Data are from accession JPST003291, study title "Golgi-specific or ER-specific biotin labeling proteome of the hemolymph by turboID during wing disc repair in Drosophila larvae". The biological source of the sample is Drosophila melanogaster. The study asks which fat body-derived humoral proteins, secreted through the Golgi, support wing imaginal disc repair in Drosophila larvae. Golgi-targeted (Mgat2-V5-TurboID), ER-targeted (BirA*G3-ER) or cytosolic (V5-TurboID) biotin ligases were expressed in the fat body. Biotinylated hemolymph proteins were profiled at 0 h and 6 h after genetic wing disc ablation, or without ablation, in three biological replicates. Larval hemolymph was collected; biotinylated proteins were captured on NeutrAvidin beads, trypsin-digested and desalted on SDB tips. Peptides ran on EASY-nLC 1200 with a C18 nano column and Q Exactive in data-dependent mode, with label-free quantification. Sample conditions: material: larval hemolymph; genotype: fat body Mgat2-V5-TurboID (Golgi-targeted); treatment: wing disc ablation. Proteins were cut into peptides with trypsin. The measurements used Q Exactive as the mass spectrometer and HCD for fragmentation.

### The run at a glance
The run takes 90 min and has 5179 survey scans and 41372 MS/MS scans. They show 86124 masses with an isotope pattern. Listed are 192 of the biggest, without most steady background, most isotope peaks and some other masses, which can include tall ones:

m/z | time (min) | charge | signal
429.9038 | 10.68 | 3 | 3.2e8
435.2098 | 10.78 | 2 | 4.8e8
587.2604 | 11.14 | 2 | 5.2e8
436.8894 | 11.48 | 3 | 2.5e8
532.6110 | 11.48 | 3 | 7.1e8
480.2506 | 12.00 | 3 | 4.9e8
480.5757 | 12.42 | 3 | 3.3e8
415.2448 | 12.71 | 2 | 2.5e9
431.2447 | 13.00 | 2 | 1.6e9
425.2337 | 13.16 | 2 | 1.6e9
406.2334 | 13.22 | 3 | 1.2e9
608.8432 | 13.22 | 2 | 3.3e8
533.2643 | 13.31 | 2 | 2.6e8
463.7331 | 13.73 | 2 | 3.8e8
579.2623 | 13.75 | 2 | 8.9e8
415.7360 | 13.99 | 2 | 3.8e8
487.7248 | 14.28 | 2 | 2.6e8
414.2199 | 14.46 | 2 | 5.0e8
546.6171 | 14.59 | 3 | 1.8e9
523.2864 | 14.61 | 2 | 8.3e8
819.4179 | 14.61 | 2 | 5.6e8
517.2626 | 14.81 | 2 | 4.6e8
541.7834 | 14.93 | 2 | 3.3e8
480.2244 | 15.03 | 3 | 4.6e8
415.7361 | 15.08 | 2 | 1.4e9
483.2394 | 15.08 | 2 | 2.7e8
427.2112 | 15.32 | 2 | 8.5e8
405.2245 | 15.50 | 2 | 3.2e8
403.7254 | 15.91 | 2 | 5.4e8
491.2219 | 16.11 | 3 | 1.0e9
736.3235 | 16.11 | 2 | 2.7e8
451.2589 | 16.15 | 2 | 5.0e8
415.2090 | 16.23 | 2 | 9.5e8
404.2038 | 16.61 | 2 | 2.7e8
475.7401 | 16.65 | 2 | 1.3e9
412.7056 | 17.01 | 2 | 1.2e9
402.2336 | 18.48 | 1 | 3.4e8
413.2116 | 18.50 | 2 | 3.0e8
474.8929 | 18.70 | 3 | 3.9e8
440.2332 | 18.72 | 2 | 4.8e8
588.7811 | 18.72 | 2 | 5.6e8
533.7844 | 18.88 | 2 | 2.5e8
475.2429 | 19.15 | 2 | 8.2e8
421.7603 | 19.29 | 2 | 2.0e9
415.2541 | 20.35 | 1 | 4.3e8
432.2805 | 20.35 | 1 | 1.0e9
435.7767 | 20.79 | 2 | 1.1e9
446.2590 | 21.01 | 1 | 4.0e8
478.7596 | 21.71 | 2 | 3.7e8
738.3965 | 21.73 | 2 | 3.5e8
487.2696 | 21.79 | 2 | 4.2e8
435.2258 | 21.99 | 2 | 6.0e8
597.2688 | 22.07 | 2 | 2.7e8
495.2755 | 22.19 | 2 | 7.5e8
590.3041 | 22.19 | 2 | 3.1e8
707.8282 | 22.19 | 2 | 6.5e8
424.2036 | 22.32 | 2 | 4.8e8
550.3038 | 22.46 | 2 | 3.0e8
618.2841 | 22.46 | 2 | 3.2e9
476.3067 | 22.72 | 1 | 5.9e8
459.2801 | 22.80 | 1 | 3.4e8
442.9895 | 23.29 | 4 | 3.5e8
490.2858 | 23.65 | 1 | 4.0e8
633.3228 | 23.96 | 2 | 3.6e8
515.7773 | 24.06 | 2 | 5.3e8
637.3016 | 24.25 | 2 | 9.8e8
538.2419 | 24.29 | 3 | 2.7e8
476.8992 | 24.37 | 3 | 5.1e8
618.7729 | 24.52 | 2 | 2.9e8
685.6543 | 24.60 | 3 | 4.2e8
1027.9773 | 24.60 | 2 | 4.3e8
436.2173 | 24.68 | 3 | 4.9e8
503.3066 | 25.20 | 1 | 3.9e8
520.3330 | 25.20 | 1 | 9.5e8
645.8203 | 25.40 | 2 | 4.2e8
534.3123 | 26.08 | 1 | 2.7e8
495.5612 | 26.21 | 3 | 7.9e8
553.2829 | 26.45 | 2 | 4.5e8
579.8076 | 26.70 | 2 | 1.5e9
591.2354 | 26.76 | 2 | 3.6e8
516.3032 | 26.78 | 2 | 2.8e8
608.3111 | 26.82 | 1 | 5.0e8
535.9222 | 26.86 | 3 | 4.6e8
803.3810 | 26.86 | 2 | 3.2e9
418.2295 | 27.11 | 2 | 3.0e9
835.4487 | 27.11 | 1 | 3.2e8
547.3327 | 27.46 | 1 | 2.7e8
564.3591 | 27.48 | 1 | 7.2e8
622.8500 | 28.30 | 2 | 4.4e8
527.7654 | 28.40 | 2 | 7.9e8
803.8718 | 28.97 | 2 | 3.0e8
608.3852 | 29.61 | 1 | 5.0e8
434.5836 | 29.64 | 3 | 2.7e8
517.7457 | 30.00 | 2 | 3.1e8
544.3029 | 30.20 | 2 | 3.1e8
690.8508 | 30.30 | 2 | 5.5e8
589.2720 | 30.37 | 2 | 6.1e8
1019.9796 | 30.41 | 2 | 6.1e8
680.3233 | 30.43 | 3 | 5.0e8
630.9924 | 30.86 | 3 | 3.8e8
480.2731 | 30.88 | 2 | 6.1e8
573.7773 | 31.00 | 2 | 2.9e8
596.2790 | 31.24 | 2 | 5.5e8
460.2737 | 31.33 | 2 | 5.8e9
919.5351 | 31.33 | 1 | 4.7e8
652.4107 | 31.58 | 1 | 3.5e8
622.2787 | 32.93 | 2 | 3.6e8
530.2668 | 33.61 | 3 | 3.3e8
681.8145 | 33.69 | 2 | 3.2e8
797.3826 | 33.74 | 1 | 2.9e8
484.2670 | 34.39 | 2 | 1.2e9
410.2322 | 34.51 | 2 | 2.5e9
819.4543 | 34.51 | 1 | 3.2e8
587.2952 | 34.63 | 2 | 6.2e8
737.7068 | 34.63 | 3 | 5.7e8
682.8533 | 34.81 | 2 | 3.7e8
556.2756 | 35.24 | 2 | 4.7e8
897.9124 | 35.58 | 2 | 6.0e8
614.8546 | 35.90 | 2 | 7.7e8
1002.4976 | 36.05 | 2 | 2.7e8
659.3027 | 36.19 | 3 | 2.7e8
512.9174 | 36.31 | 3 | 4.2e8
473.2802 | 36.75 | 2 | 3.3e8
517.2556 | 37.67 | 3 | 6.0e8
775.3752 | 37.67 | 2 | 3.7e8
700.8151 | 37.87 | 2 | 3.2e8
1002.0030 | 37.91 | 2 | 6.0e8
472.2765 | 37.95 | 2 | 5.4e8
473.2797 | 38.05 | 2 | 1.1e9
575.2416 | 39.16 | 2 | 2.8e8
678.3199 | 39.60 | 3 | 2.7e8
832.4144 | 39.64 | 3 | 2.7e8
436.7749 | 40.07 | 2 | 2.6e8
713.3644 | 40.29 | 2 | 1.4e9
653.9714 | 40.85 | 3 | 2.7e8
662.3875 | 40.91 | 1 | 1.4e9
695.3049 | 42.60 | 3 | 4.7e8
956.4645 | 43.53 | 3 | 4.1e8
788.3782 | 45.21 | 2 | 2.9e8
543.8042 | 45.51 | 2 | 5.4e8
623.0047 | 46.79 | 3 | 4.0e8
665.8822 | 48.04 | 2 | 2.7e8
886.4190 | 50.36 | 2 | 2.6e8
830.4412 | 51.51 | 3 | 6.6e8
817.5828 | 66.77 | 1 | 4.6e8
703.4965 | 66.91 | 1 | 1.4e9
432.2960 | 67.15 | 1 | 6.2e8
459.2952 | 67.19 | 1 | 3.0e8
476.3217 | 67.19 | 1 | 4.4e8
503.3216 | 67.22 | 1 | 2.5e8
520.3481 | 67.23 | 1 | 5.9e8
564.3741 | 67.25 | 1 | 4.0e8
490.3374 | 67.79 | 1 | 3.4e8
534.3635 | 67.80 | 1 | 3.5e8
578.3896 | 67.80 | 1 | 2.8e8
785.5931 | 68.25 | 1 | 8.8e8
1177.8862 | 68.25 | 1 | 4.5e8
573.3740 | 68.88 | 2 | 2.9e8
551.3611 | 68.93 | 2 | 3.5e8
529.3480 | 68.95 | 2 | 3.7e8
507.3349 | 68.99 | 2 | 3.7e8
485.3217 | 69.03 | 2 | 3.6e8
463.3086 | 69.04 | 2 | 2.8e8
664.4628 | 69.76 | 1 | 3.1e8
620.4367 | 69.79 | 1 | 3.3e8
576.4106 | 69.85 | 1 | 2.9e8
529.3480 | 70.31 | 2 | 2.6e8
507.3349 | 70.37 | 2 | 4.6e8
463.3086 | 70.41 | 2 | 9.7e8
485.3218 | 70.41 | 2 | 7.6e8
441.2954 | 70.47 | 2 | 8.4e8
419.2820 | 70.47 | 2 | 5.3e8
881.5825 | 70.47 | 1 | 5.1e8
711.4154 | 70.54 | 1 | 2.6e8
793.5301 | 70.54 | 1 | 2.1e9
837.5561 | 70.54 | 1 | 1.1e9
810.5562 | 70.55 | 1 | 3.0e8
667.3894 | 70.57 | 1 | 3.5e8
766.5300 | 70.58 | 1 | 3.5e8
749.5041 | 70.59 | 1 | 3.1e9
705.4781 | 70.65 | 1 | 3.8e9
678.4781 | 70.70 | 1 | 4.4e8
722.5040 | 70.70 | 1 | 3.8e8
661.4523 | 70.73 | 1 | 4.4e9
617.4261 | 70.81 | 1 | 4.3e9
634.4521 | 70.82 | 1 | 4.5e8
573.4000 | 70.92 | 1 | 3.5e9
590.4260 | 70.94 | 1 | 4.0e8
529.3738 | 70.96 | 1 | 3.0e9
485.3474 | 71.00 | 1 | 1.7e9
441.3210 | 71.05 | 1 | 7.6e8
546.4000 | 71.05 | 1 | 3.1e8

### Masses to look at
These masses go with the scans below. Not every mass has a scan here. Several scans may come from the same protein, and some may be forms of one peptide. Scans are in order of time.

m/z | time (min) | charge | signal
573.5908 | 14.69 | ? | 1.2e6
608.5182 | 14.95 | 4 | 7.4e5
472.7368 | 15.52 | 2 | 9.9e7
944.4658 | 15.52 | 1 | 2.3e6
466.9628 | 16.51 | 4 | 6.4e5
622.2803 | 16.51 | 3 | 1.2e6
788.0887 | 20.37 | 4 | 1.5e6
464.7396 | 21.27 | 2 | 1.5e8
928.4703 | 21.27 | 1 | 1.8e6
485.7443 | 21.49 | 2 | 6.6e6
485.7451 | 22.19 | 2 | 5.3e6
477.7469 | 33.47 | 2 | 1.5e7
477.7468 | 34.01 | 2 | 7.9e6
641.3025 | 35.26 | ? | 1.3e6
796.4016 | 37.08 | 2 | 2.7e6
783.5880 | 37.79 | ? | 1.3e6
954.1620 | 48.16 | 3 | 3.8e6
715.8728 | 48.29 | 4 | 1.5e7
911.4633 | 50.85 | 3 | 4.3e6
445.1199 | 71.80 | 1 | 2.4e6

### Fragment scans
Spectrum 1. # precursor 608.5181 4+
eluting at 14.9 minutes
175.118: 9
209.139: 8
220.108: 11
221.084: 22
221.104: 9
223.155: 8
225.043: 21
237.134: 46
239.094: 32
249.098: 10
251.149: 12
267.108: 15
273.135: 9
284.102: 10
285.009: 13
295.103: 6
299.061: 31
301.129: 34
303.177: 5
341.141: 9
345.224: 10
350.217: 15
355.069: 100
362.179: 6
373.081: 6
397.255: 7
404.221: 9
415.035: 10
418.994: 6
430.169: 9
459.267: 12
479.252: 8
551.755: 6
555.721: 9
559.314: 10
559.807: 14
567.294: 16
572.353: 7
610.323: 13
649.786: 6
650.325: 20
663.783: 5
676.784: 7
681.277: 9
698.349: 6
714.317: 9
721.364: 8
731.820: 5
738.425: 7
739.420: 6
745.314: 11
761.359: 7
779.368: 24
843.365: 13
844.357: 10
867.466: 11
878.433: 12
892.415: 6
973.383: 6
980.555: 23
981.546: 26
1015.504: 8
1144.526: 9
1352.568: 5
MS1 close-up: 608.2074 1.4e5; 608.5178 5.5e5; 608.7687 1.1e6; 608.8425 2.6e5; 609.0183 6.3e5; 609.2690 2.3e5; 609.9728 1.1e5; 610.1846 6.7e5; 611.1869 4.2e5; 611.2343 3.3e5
Proposed sequence: YHEHNYEHIEHVEM[Oxidation]YTQR (confident)
What each peak is: y1 = 175.118, a2 = 273.135, b2 = 301.129, y2 = 303.177, b5^2 = 341.141, y3 = 404.221, b3 = 430.169, b8^2 = 555.721, y4 = 567.294, y5-64 = 650.325, b10^2 = 676.784, b5 = 681.277, y5 = 714.317, b11^2 = 745.314, y6-64 = 779.368, y6 = 843.365, y7-64 = 878.433, b7 = 973.383, b10 = 1352.568

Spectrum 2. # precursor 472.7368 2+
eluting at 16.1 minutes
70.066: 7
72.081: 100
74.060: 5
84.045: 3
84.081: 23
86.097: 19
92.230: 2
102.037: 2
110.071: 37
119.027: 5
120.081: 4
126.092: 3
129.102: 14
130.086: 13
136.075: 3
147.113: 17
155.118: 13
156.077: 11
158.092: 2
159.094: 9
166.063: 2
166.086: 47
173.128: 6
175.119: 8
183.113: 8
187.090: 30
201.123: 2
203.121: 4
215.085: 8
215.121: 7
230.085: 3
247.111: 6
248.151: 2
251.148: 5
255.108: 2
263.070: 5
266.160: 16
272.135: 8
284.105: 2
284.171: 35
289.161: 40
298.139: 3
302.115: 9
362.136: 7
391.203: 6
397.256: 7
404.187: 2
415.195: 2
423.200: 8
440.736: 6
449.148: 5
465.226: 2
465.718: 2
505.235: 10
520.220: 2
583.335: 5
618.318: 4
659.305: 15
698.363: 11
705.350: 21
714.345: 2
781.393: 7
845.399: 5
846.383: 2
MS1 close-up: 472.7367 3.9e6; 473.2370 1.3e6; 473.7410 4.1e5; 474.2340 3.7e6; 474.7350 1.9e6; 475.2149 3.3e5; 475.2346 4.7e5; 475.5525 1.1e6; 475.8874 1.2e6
Proposed sequence: VM[Oxidation]DWIHK (confident)
What each peak is: Imm-V = 72.081, Imm-K-17 = 84.081, Imm-L/I = 86.097, Imm-H = 110.071, y1-18 = 129.102, y1-17 = 130.086, y1 = 147.113, Imm-W = 159.094, b2-64 = 183.113, b2 = 247.111, int. IH = 251.148, int. M[Oxidation]D = 263.070, y2-18 = 266.160, y2 = 284.171, b3-64 = 298.139, int. DW = 302.115, b3 = 362.136, y6-64^2 = 391.203, y3 = 397.256, int. DWI = 415.195, y6^2 = 423.200, precursor-64^2 = 440.736, int. M[Oxidation]DW = 449.148, y4 = 583.335, y5 = 698.363, y6 = 845.399

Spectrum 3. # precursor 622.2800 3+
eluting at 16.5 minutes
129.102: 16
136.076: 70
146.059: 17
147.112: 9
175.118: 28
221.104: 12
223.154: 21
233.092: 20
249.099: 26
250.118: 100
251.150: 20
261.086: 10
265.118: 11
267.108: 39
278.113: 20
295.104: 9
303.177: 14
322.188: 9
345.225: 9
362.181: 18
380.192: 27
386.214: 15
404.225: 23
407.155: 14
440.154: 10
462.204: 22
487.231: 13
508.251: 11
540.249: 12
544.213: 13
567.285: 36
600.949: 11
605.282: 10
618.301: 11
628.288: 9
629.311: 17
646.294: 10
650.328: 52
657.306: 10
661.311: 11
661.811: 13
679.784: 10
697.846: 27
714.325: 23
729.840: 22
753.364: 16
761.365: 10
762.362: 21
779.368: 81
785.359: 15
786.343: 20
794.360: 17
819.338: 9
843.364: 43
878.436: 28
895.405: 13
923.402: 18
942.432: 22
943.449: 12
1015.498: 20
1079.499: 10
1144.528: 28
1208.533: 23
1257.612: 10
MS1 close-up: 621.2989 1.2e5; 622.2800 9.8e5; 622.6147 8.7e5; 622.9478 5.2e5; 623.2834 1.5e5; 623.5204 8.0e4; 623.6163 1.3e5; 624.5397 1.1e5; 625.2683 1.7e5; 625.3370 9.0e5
Compared with scan 1, this peptide measures about 566.23 Da lighter. Recurring here: scan 1's y1, y2, y3, y4, y5 and y6. Shifted by that mass, divided by the ion's charge: that scan's b7 to 407.155 (b3 here), b10 to 786.343 (b6 here), b11^2 to 462.204 (b7^2 here).
Proposed sequence: NYEHIEHVEM[Oxidation]YTQR (confident)
What each peak is: Imm-Y = 136.076, y1 = 175.118, int. HI-28 = 223.154, int. EH-18 = 249.099, a2 = 250.118, int. HI = 251.150, b2-17 = 261.086, int. YT = 265.118, int. EH = 267.108, b2 = 278.113, y2 = 303.177, int. EHI-18 = 362.181, int. EHI = 380.192, y3-18 = 386.214, y3 = 404.225, b3 = 407.155, b7^2 = 462.204, y8-64^2 = 508.251, y8^2 = 540.249, b4 = 544.213, y4 = 567.285, precursor-64^3 = 600.949, y10-64^2 = 629.311, y5-64 = 650.328, y10^2 = 661.311, y10^2 M+1 = 661.811, y11-64^2 = 697.846, y5 = 714.325, y11^2 = 729.840, y12-64^2 = 762.362, y6-64 = 779.368, y12-18^2 = 785.359, b6 = 786.343, y12^2 = 794.360, y6 = 843.364, y7-64 = 878.436, a7 = 895.405, b7 = 923.402, y7 = 942.432, y8-64 = 1015.498, y8 = 1079.499, y9-64 = 1144.528, y9 = 1208.533, y10-64 = 1257.612

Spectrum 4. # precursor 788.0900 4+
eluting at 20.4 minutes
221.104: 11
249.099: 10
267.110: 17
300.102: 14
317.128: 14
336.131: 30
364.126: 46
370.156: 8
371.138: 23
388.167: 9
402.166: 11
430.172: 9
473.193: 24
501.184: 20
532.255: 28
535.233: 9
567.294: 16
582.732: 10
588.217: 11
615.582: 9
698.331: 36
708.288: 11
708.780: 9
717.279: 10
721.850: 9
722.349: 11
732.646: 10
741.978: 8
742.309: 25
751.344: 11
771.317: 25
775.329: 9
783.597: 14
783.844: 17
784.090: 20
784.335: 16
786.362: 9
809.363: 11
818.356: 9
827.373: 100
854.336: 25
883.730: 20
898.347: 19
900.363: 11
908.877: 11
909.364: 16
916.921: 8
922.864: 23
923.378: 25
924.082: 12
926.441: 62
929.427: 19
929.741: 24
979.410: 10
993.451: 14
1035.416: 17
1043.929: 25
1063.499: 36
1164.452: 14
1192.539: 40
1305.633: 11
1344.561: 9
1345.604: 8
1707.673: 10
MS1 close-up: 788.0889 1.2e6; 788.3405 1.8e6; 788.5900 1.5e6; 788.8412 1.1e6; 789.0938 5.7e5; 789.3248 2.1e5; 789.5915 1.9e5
Proposed sequence: EN[Ammonia-loss]HHSFYHEHNYEHIEHVEMYTQR (leaning)
What each peak is: int. HE-18 = 249.099, int. HE = 267.110, a3 = 336.131, b3 = 364.126, int. YHE = 430.172, a4 = 473.193, b4 = 501.184, y8^2 = 532.255, int. HSFY = 535.233, y4 = 567.294, b9^2 = 582.732, b5 = 588.217, b14^3 = 615.582, y5 = 698.331, b11^2 = 708.288, b6-18 = 717.279, y11^2 = 721.850, y11^2 M+1 = 722.349, b17^3 = 741.978, y17^3 = 751.344, precursor-18^4 = 783.597, precursor-17^4 = 783.844, precursor-17^4 M+1 = 784.090, precursor-17^4 M+2 = 784.335, y12^2 = 786.362, y6-18 = 809.363, y6 = 827.373, b13^2 = 854.336, y20^3 = 883.730, b7 = 898.347, b14^2 = 922.864, y7 = 926.441, y21^3 = 929.427, b15^2 = 979.410, y15^2 = 993.451, b8 = 1035.416, b16^2 = 1043.929, y8 = 1063.499, b9 = 1164.452, y9 = 1192.539, y10 = 1305.633, b13 = 1707.673

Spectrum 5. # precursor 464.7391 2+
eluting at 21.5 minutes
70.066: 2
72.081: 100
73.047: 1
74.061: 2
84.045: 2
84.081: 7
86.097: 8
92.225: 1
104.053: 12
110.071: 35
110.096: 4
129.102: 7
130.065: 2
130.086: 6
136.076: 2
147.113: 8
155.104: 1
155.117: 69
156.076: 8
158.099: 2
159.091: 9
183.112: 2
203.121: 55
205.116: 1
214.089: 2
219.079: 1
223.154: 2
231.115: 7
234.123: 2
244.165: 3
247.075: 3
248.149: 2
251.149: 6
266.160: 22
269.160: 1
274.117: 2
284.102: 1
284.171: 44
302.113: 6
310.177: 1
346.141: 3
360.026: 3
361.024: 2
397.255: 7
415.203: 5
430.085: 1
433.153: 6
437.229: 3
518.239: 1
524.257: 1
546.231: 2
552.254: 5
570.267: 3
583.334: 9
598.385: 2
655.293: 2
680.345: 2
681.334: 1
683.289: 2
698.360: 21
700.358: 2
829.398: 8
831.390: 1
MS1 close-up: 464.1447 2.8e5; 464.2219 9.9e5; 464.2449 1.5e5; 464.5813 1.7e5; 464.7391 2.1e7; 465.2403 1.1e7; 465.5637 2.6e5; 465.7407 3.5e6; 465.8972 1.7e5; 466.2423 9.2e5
Against scan 2, this peptide measures about 16.00 Da lighter. Recurring here: scan 2's y1, y2, y3, y4 and y5. Moved by the same mass, divided by the ion's charge: that scan's b2 to 231.115, b3 to 346.141, y6 to 829.398, y6^2 to 415.203.
Proposed sequence: VMDWIHK (confident)
What each peak is: Imm-V = 72.081, Imm-K-17 = 84.081, Imm-L/I = 86.097, Imm-M = 104.053, Imm-H = 110.071, y1-18 = 129.102, y1-17 = 130.086, y1 = 147.113, Imm-W = 159.091, a2 = 203.121, int. MD-28 = 219.079, int. IH-28 = 223.154, b2 = 231.115, int. MD = 247.075, int. IH = 251.149, y2-18 = 266.160, int. DW-28 = 274.117, y2 = 284.171, int. DW = 302.113, b3 = 346.141, y3 = 397.255, y6^2 = 415.203, int. MDW = 433.153, int. WIH = 437.229, int. DWIH = 552.254, y4 = 583.334, y5-18 = 680.345, y5-17 = 681.334, y5 = 698.360, y6 = 829.398

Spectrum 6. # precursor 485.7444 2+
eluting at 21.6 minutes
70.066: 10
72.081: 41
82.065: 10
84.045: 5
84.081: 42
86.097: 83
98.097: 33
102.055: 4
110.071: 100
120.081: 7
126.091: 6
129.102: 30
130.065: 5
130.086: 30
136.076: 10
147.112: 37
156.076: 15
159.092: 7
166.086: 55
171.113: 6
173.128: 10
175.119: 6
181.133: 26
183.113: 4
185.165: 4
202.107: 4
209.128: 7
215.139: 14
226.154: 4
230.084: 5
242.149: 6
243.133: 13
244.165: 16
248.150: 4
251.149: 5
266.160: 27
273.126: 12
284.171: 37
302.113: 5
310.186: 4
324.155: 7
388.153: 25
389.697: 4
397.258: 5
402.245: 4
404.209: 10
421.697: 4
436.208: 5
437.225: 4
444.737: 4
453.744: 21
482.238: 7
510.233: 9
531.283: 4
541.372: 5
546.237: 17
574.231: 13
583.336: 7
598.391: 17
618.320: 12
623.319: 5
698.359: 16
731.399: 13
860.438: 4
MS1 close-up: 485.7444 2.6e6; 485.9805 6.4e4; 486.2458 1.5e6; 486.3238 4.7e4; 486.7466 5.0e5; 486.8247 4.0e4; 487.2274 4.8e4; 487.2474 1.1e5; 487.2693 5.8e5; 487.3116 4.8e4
Compared with scan 2, the neutral mass is about 26.02 Da heavier. The peaks in common include that scan's y1, y2, y3, y4 and y5. Shifted by that mass: scan 2's b2 to 273.126, b3 to 388.153.
Proposed sequence: [Delta:H(2)C(2)]-VM[Oxidation]DWIHK (fairly confident)
What each peak is: Imm-V = 72.081, Imm-K-17 = 84.081, Imm-L/I = 86.097, a1 = 98.097, Imm-H = 110.071, b1 = 126.091, y1-18 = 129.102, y1-17 = 130.086, y1 = 147.112, Imm-W = 159.092, b2-64 = 209.128, int. IH = 251.149, y2-18 = 266.160, b2 = 273.126, y2 = 284.171, int. DW = 302.113, b3-64 = 324.155, b3 = 388.153, y3 = 397.258, int. WIH = 437.225, precursor-64^2 = 453.744, b4-64 = 510.233, a4 = 546.237, b4 = 574.231, y4 = 583.336, b5-64 = 623.319, y5 = 698.359

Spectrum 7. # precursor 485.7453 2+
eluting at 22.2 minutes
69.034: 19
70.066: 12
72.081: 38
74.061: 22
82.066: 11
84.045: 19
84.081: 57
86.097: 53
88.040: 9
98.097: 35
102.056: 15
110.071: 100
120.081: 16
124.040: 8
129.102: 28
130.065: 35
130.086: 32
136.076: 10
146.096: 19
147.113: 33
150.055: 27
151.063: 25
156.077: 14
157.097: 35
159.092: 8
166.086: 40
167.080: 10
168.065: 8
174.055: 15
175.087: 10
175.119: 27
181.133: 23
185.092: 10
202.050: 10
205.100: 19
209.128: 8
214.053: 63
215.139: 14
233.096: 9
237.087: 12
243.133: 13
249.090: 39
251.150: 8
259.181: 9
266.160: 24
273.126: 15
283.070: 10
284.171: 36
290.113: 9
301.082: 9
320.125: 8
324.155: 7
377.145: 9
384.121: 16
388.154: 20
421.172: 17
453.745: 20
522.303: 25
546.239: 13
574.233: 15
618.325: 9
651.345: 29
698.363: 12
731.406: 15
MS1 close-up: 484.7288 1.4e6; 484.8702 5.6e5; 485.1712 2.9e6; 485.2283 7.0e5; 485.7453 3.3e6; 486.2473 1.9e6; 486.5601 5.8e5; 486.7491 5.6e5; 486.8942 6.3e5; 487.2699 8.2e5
Same precursor as scan 6. Recurring here: that scan's b2, b3, b4, y1, y2 and y5.
Proposed sequence: [Delta:H(2)C(2)]-VM[Oxidation]DWIHK (fairly confident)
What each peak is: Imm-V = 72.081, Imm-K-17 = 84.081, Imm-L/I = 86.097, Imm-D = 88.040, a1 = 98.097, Imm-H = 110.071, y1-18 = 129.102, y1-17 = 130.086, y1 = 147.113, Imm-W = 159.092, b2-64 = 209.128, y2-18 = 266.160, b2 = 273.126, y2 = 284.171, b3-64 = 324.155, b3 = 388.154, precursor-64^2 = 453.745, a4 = 546.239, b4 = 574.233, y5 = 698.363

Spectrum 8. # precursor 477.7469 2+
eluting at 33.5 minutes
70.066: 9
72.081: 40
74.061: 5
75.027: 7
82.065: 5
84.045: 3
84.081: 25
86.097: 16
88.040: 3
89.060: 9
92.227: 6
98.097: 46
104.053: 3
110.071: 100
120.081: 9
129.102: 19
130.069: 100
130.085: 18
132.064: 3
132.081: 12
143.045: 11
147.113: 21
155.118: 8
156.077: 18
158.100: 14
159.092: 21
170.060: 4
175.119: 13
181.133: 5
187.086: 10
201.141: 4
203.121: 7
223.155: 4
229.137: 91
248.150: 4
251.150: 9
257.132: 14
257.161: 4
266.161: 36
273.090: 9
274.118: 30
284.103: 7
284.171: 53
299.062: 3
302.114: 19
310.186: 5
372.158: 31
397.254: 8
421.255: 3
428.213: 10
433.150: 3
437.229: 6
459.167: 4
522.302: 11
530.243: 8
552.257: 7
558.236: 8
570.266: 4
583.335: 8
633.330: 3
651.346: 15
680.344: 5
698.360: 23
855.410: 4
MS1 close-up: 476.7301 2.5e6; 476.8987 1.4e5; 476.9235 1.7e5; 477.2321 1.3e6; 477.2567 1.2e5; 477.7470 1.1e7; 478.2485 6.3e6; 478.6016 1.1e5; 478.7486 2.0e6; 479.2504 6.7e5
Proposed sequence: none found

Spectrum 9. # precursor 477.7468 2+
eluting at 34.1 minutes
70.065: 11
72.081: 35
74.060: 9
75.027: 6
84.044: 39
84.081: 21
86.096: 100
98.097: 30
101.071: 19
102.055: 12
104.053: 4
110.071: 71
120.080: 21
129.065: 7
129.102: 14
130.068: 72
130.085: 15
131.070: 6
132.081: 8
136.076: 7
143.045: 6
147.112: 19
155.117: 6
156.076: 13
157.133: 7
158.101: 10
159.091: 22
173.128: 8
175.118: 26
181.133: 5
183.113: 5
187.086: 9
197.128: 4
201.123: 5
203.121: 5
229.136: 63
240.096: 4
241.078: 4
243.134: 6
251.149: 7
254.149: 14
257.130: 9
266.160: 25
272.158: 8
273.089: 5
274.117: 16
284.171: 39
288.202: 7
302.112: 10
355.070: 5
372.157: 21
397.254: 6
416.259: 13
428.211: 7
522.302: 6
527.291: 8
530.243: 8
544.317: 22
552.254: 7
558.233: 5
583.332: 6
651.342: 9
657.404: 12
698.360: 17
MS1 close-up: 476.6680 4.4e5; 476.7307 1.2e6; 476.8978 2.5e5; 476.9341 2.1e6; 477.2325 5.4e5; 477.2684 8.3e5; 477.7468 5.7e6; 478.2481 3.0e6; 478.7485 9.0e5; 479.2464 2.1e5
Compared with scan 6, this peptide measures about 16.00 Da lighter. Recurring here: that scan's y1, y2, y3, y4 and y5. Shifted by that mass: scan 6's b2 to 257.130, b3 to 372.157, b4 to 558.233.
Proposed sequence: [Delta:H(2)C(2)]-VMDWIHK (leaning)
What each peak is: Imm-V = 72.081, Imm-K-17 = 84.081, Imm-L/I = 86.096, a1 = 98.097, Imm-M = 104.053, Imm-H = 110.071, y1-18 = 129.102, y1-17 = 130.085, y1 = 147.112, Imm-W = 159.091, a2 = 229.136, int. IH = 251.149, b2 = 257.130, y2-18 = 266.160, int. DW-28 = 274.117, y2 = 284.171, int. DW = 302.112, b3 = 372.157, y3 = 397.254, a4 = 530.243, int. DWIH = 552.254, b4 = 558.233, y4 = 583.332, y5 = 698.360

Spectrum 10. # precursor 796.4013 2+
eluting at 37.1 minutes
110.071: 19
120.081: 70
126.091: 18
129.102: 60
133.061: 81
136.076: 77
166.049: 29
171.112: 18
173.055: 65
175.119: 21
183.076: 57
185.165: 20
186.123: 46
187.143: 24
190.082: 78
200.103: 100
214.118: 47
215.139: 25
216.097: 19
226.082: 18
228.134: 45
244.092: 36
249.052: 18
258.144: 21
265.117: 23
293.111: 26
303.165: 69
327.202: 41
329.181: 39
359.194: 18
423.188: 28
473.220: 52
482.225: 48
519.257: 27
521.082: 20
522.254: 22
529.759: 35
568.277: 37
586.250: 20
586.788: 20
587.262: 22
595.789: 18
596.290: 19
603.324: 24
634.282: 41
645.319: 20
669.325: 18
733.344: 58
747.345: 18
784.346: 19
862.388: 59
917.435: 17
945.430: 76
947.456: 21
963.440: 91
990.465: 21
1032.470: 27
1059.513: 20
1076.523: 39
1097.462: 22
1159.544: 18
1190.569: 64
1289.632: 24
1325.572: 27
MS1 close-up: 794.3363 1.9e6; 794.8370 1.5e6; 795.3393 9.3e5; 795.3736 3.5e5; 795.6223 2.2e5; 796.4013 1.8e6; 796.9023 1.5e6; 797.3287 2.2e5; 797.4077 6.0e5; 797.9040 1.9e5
Proposed sequence: NEKFDVETINVLGN (confident)
What each peak is: Imm-F = 120.081, y1 = 133.061, int. LG = 171.112, y2-17 = 173.055, int. NV-28 = 186.123, int. TI-28 = 187.143, y2 = 190.082, int. NV = 214.118, int. TI = 215.139, a2 = 216.097, b2-18 = 226.082, int. IN = 228.134, b2 = 244.092, int. EK = 258.144, y3 = 303.165, int. INV = 327.202, int. TIN = 329.181, b7-17^2 = 423.188, b8-18^2 = 473.220, b8^2 = 482.225, b4 = 519.257, b9-18^2 = 529.759, b10-18^2 = 586.788, b10^2 = 595.789, b10^2 M+1 = 596.290, b5 = 634.282, b11^2 = 645.319, b6 = 733.344, b7 = 862.388, b8-18 = 945.430, b8 = 963.440, b9 = 1076.523, b10 = 1190.569, b11 = 1289.632

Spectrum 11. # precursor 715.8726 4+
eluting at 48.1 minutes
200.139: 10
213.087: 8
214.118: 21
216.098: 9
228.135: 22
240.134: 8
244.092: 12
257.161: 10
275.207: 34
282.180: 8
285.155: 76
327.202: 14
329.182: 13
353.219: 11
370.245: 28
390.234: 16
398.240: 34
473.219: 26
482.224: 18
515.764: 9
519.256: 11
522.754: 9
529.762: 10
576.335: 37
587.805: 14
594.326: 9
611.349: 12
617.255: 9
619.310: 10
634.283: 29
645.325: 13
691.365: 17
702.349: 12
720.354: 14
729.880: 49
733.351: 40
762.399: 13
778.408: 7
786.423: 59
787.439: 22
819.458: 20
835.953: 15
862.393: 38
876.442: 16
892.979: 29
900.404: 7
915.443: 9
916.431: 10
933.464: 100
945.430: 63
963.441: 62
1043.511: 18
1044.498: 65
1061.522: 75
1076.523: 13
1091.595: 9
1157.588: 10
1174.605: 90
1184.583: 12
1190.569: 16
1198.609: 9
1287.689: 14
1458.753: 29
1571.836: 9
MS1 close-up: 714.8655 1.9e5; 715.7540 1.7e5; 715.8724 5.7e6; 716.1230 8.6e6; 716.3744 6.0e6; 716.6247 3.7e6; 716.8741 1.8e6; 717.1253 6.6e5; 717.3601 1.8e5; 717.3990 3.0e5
Relative to scan 10, this peptide measures about 1268.67 Da heavier. Recurring here: scan 10's b5, b6, b7, b8, b8^2, b9, b10 and b11^2. Moved by the same mass: scan 10's y2 to 1458.753 (y14 here), y3 to 1571.836 (y15 here).
Proposed sequence: NEKFDVETINVLGNIIQGNADSVDKK (confident)
What each peak is: int. IN-28 = 200.139, int. NV = 214.118, a2 = 216.098, int. IN = 228.135, b2 = 244.092, y2 = 275.207, int. LGN = 285.155, int. INV = 327.202, int. TIN = 329.182, y3 = 390.234, int. LGNI = 398.240, b8-18^2 = 473.219, b8^2 = 482.224, b4 = 519.256, y10-17^2 = 522.754, b9-18^2 = 529.762, y5 = 576.335, y11^2 = 587.805, b5-17 = 617.255, b5 = 634.283, b11^2 = 645.325, y6 = 691.365, y14^2 = 729.880, b6 = 733.351, y7 = 762.399, y15^2 = 786.423, y16^2 = 835.953, b7 = 862.393, y8 = 876.442, y17^2 = 892.979, y9-17 = 916.431, y9 = 933.464, b8-18 = 945.430, b8 = 963.441, y10-18 = 1043.511, y10-17 = 1044.498, y10 = 1061.522, b9 = 1076.523, y11-17 = 1157.588, y11 = 1174.605, b10 = 1190.569, y12 = 1287.689, y14 = 1458.753, y15 = 1571.836

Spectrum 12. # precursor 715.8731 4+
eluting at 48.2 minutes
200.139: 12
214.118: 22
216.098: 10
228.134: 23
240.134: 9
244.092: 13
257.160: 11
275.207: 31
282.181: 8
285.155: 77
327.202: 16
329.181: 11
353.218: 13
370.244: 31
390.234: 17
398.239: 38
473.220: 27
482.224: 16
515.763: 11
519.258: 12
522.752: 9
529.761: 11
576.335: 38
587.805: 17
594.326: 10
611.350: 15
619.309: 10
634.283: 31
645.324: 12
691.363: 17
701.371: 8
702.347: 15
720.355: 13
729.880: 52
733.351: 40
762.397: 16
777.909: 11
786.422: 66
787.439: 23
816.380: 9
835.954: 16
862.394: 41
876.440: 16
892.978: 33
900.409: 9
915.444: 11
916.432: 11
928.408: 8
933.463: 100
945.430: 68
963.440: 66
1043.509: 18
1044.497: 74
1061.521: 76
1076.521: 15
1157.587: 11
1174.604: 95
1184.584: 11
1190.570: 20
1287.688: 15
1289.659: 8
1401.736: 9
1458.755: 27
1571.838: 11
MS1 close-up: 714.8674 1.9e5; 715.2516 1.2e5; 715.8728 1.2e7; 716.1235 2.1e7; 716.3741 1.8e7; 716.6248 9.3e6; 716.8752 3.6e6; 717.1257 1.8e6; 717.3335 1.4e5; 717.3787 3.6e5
Same precursor as scan 11 and at about the same time. The peaks in common include that scan's y11^2, y12, y14, y14^2, y15, y15^2, y16^2 and y17^2.
Proposed sequence: NEKFDVETINVLGNIIQGNADSVDKK (confident)
What each peak is: int. IN-28 = 200.139, int. NV = 214.118, a2 = 216.098, int. IN = 228.134, b2 = 244.092, y2 = 275.207, int. LGN = 285.155, int. INV = 327.202, int. TIN = 329.181, y3 = 390.234, int. LGNI = 398.239, b8-18^2 = 473.220, b8^2 = 482.224, b4 = 519.258, y10-17^2 = 522.752, b9-18^2 = 529.761, y5 = 576.335, y11^2 = 587.805, b5 = 634.283, b11^2 = 645.324, y6 = 691.363, y13^2 = 701.371, y14^2 = 729.880, b6 = 733.351, y7 = 762.397, y15-17^2 = 777.909, y15^2 = 786.422, y16^2 = 835.954, b7 = 862.394, y8 = 876.440, y17^2 = 892.978, y9-18 = 915.444, y9-17 = 916.432, y9 = 933.463, b8-18 = 945.430, b8 = 963.440, y10-18 = 1043.509, y10-17 = 1044.497, y10 = 1061.521, b9 = 1076.521, y11-17 = 1157.587, y11 = 1174.604, b10 = 1190.570, y12 = 1287.688, y13 = 1401.736, y14 = 1458.755, y15 = 1571.838

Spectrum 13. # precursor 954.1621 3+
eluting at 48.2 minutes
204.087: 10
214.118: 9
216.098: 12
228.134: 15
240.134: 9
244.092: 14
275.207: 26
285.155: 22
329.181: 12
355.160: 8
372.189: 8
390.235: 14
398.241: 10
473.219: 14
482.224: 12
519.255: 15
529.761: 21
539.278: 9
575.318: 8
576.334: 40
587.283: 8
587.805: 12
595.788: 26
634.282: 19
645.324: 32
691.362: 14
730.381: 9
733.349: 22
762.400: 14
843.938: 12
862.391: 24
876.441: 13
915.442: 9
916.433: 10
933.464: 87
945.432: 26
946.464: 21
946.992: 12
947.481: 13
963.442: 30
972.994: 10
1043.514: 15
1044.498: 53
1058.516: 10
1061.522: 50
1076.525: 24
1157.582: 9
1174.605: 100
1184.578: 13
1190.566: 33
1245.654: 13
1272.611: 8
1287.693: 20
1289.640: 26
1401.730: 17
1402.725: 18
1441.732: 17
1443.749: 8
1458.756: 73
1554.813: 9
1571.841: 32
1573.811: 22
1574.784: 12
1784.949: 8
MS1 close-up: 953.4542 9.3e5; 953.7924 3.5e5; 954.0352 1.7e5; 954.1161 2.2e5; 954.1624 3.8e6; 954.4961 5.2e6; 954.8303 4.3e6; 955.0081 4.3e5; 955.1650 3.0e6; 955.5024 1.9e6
Same neutral mass as scan 12, in a different charge state and at about the same time. The peaks in common include that scan's y9, y10, y11, y11^2, y12, y13, y14 and y15.
Proposed sequence: NEKFDVETINVLGNIIQGNADSVDKK (confident)
What each peak is: int. NV = 214.118, a2 = 216.098, int. IN = 228.134, b2 = 244.092, y2 = 275.207, int. LGN = 285.155, int. TIN = 329.181, b3-17 = 355.160, b3 = 372.189, y3 = 390.235, int. LGNI = 398.241, b8-18^2 = 473.219, b8^2 = 482.224, b4 = 519.255, b9-18^2 = 529.761, y5 = 576.334, y11^2 = 587.805, b10^2 = 595.788, b5 = 634.282, b11^2 = 645.324, y6 = 691.362, b13^2 = 730.381, b6 = 733.349, y7 = 762.400, b15^2 = 843.938, b7 = 862.391, y8 = 876.441, y9-17 = 916.433, y9 = 933.464, b8-18 = 945.432, b8 = 963.442, y10-18 = 1043.514, y10-17 = 1044.498, b9-18 = 1058.516, y10 = 1061.522, b9 = 1076.525, y11-17 = 1157.582, y11 = 1174.605, b10 = 1190.566, b11-17 = 1272.611, y12 = 1287.693, b11 = 1289.640, y13 = 1401.730, b12 = 1402.725, b13-18 = 1441.732, y14 = 1458.756, y15-17 = 1554.813, y15 = 1571.841, y17 = 1784.949

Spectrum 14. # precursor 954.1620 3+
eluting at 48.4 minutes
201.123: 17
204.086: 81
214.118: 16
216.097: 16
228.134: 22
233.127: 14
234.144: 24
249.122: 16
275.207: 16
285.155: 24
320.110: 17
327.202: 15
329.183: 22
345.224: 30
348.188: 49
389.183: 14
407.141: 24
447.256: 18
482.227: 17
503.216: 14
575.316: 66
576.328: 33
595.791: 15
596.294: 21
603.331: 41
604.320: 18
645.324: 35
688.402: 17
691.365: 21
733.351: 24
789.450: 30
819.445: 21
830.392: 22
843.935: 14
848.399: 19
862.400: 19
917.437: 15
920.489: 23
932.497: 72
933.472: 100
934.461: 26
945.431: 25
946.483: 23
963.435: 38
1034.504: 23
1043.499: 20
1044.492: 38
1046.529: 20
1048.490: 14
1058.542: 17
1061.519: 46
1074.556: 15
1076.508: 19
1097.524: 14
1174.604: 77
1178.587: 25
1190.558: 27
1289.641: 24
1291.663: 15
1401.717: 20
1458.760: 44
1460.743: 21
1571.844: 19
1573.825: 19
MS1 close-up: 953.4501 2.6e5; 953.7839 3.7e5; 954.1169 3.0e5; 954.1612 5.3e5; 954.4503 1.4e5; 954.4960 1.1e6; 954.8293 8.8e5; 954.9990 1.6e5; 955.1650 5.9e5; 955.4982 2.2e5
Same precursor as scan 13 and at about the same time. Recurring here: scan 13's y5, y6, y9, y10, y11, y13, y14 and y15.
Proposed sequence: NEKFDVETINVLGNIIQGNADSVDKK (confident)
What each peak is: int. NV = 214.118, a2 = 216.097, int. IN = 228.134, y2 = 275.207, int. LGN = 285.155, int. INV = 327.202, int. TIN = 329.183, b8^2 = 482.227, y5 = 576.328, b10^2 = 595.791, b10^2 M+1 = 596.294, b11^2 = 645.324, y6 = 691.365, b6 = 733.351, b15^2 = 843.935, b7 = 862.400, y9 = 933.472, b8-18 = 945.431, b8 = 963.435, y10-18 = 1043.499, y10-17 = 1044.492, y10 = 1061.519, b9 = 1076.508, y11 = 1174.604, b10 = 1190.558, b11 = 1289.641, y13 = 1401.717, y14 = 1458.760, y15 = 1571.844

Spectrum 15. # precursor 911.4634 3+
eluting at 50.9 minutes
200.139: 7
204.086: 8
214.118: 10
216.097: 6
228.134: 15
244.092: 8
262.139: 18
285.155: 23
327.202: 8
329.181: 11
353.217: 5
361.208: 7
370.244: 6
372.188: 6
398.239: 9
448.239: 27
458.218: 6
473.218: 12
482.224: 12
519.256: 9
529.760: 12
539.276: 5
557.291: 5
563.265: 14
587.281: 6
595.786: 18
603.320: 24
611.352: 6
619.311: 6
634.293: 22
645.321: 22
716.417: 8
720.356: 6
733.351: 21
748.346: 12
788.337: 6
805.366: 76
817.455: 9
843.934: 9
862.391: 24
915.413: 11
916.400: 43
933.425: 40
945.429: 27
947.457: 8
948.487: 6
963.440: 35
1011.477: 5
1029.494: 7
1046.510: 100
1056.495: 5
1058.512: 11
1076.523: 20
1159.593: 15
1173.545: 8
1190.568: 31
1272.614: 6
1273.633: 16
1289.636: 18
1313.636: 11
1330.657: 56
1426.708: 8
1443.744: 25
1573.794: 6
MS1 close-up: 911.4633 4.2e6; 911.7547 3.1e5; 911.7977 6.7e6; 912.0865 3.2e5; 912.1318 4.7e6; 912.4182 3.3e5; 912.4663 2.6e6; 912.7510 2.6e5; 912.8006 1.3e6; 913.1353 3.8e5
Relative to scan 11, the neutral mass is about 128.09 Da lighter. The peaks in common include that scan's b4, b6, b7, b8, b8^2, b9, b10 and b11^2. Shifted by that mass: that scan's y3 to 262.139 (y2 here), y5 to 448.239 (y4 here), y6 to 563.265 (y5 here), y8 to 748.346 (y7 here), y9 to 805.366 (y8 here).
Proposed sequence: NEKFDVETINVLGNIIQGNADSVDK (confident)
What each peak is: int. IN-28 = 200.139, int. NV = 214.118, a2 = 216.097, int. IN = 228.134, b2 = 244.092, y2 = 262.139, int. LGN = 285.155, int. INV = 327.202, int. TIN = 329.181, y3 = 361.208, b3 = 372.188, int. LGNI = 398.239, y4 = 448.239, b8-18^2 = 473.218, b8^2 = 482.224, b4 = 519.256, b9-18^2 = 529.760, y5 = 563.265, b10^2 = 595.786, b11^2 = 645.321, b6 = 733.351, y7 = 748.346, y8-17 = 788.337, y8 = 805.366, b15^2 = 843.934, b7 = 862.391, y9-18 = 915.413, y9-17 = 916.400, y9 = 933.425, b8-18 = 945.429, b8 = 963.440, y10 = 1046.510, b9-18 = 1058.512, b9 = 1076.523, y11 = 1159.593, b10-17 = 1173.545, b10 = 1190.568, b11-17 = 1272.614, y12 = 1273.633, b11 = 1289.636, y13-17 = 1313.636, y13 = 1330.657, y14-17 = 1426.708, y14 = 1443.744, b14 = 1573.794

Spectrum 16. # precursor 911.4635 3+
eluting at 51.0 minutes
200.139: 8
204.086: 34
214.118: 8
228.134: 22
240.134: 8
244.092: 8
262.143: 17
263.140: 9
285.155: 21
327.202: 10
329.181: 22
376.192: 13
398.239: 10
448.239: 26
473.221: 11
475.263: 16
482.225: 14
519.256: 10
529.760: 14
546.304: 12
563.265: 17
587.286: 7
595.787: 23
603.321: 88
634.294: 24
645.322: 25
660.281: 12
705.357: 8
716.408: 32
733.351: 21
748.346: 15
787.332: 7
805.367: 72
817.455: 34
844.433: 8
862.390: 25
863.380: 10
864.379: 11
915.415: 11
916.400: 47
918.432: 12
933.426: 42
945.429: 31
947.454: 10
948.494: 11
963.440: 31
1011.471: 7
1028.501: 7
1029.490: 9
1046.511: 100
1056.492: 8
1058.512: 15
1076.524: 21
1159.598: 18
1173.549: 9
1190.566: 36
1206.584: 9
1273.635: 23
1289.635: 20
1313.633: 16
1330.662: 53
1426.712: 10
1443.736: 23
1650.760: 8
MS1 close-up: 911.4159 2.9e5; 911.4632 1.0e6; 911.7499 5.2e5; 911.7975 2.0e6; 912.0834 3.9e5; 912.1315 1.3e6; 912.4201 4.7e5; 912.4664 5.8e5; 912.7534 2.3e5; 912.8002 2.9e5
The same precursor as scan 15 and at about the same time. The peaks in common include scan 15's y7, y8, y9, y10, y11, y12, y13 and y14.
Proposed sequence: NEKFDVETINVLGNIIQGNADSVDK (confident)
What each peak is: int. IN-28 = 200.139, int. NV = 214.118, int. IN = 228.134, b2 = 244.092, int. LGN = 285.155, int. INV = 327.202, int. TIN = 329.181, int. LGNI = 398.239, y4 = 448.239, b8-18^2 = 473.221, b8^2 = 482.225, b4 = 519.256, b9-18^2 = 529.760, y5 = 563.265, b10^2 = 595.787, b11^2 = 645.322, a6 = 705.357, b6 = 733.351, y7 = 748.346, y8 = 805.367, b7 = 862.390, y9-18 = 915.415, y9-17 = 916.400, y9 = 933.426, b8-18 = 945.429, b8 = 963.440, y10-18 = 1028.501, y10-17 = 1029.490, y10 = 1046.511, b9-18 = 1058.512, b9 = 1076.524, y11 = 1159.598, b10-17 = 1173.549, b10 = 1190.566, y12 = 1273.635, b11 = 1289.635, y13-17 = 1313.633, y13 = 1330.662, y14-17 = 1426.712, y14 = 1443.736

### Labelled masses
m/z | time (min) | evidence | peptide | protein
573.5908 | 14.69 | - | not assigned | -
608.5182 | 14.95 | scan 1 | YHEHNYEHIEHVEM[Oxidation]YTQR | Lsp2
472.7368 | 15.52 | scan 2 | VM[Oxidation]DWIHK | Lsp2
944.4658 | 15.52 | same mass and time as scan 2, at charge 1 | VM[Oxidation]DWIHK | Lsp2
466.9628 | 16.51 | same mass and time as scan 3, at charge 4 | NYEHIEHVEM[Oxidation]YTQR | Lsp2
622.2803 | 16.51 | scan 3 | NYEHIEHVEM[Oxidation]YTQR | Lsp2
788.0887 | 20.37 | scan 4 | EN[Ammonia-loss]HHSFYHEHNYEHIEHVEMYTQR (uncertain) | Lsp2, if the peptide is right
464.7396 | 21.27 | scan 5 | VMDWIHK | Lsp2
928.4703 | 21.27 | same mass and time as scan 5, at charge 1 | VMDWIHK | Lsp2
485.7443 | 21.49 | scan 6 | [Delta:H(2)C(2)]-VM[Oxidation]DWIHK | Lsp2
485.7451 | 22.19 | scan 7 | [Delta:H(2)C(2)]-VM[Oxidation]DWIHK | Lsp2
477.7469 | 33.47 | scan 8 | not assigned | -
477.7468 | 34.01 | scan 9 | [Delta:H(2)C(2)]-VMDWIHK (uncertain) | Lsp2, if the peptide is right
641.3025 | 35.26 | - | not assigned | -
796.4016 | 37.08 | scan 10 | NEKFDVETINVLGN | Lsp2
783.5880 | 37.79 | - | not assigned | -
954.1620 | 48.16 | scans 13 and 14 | NEKFDVETINVLGNIIQGNADSVDKK | Lsp2
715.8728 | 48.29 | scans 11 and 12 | NEKFDVETINVLGNIIQGNADSVDKK | Lsp2
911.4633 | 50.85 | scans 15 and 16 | NEKFDVETINVLGNIIQGNADSVDK | Lsp2
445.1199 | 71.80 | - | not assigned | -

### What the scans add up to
- Scans 1, 2, 3, 5, 6, 7, 10, 11, 12, 13, 14, 15 and 16: 6 peptides of Larval serum protein 2 (Lsp2, Q24388). These scans cover residues 317-367 of its 701 residues. Scans 4 and 9 may belong here too.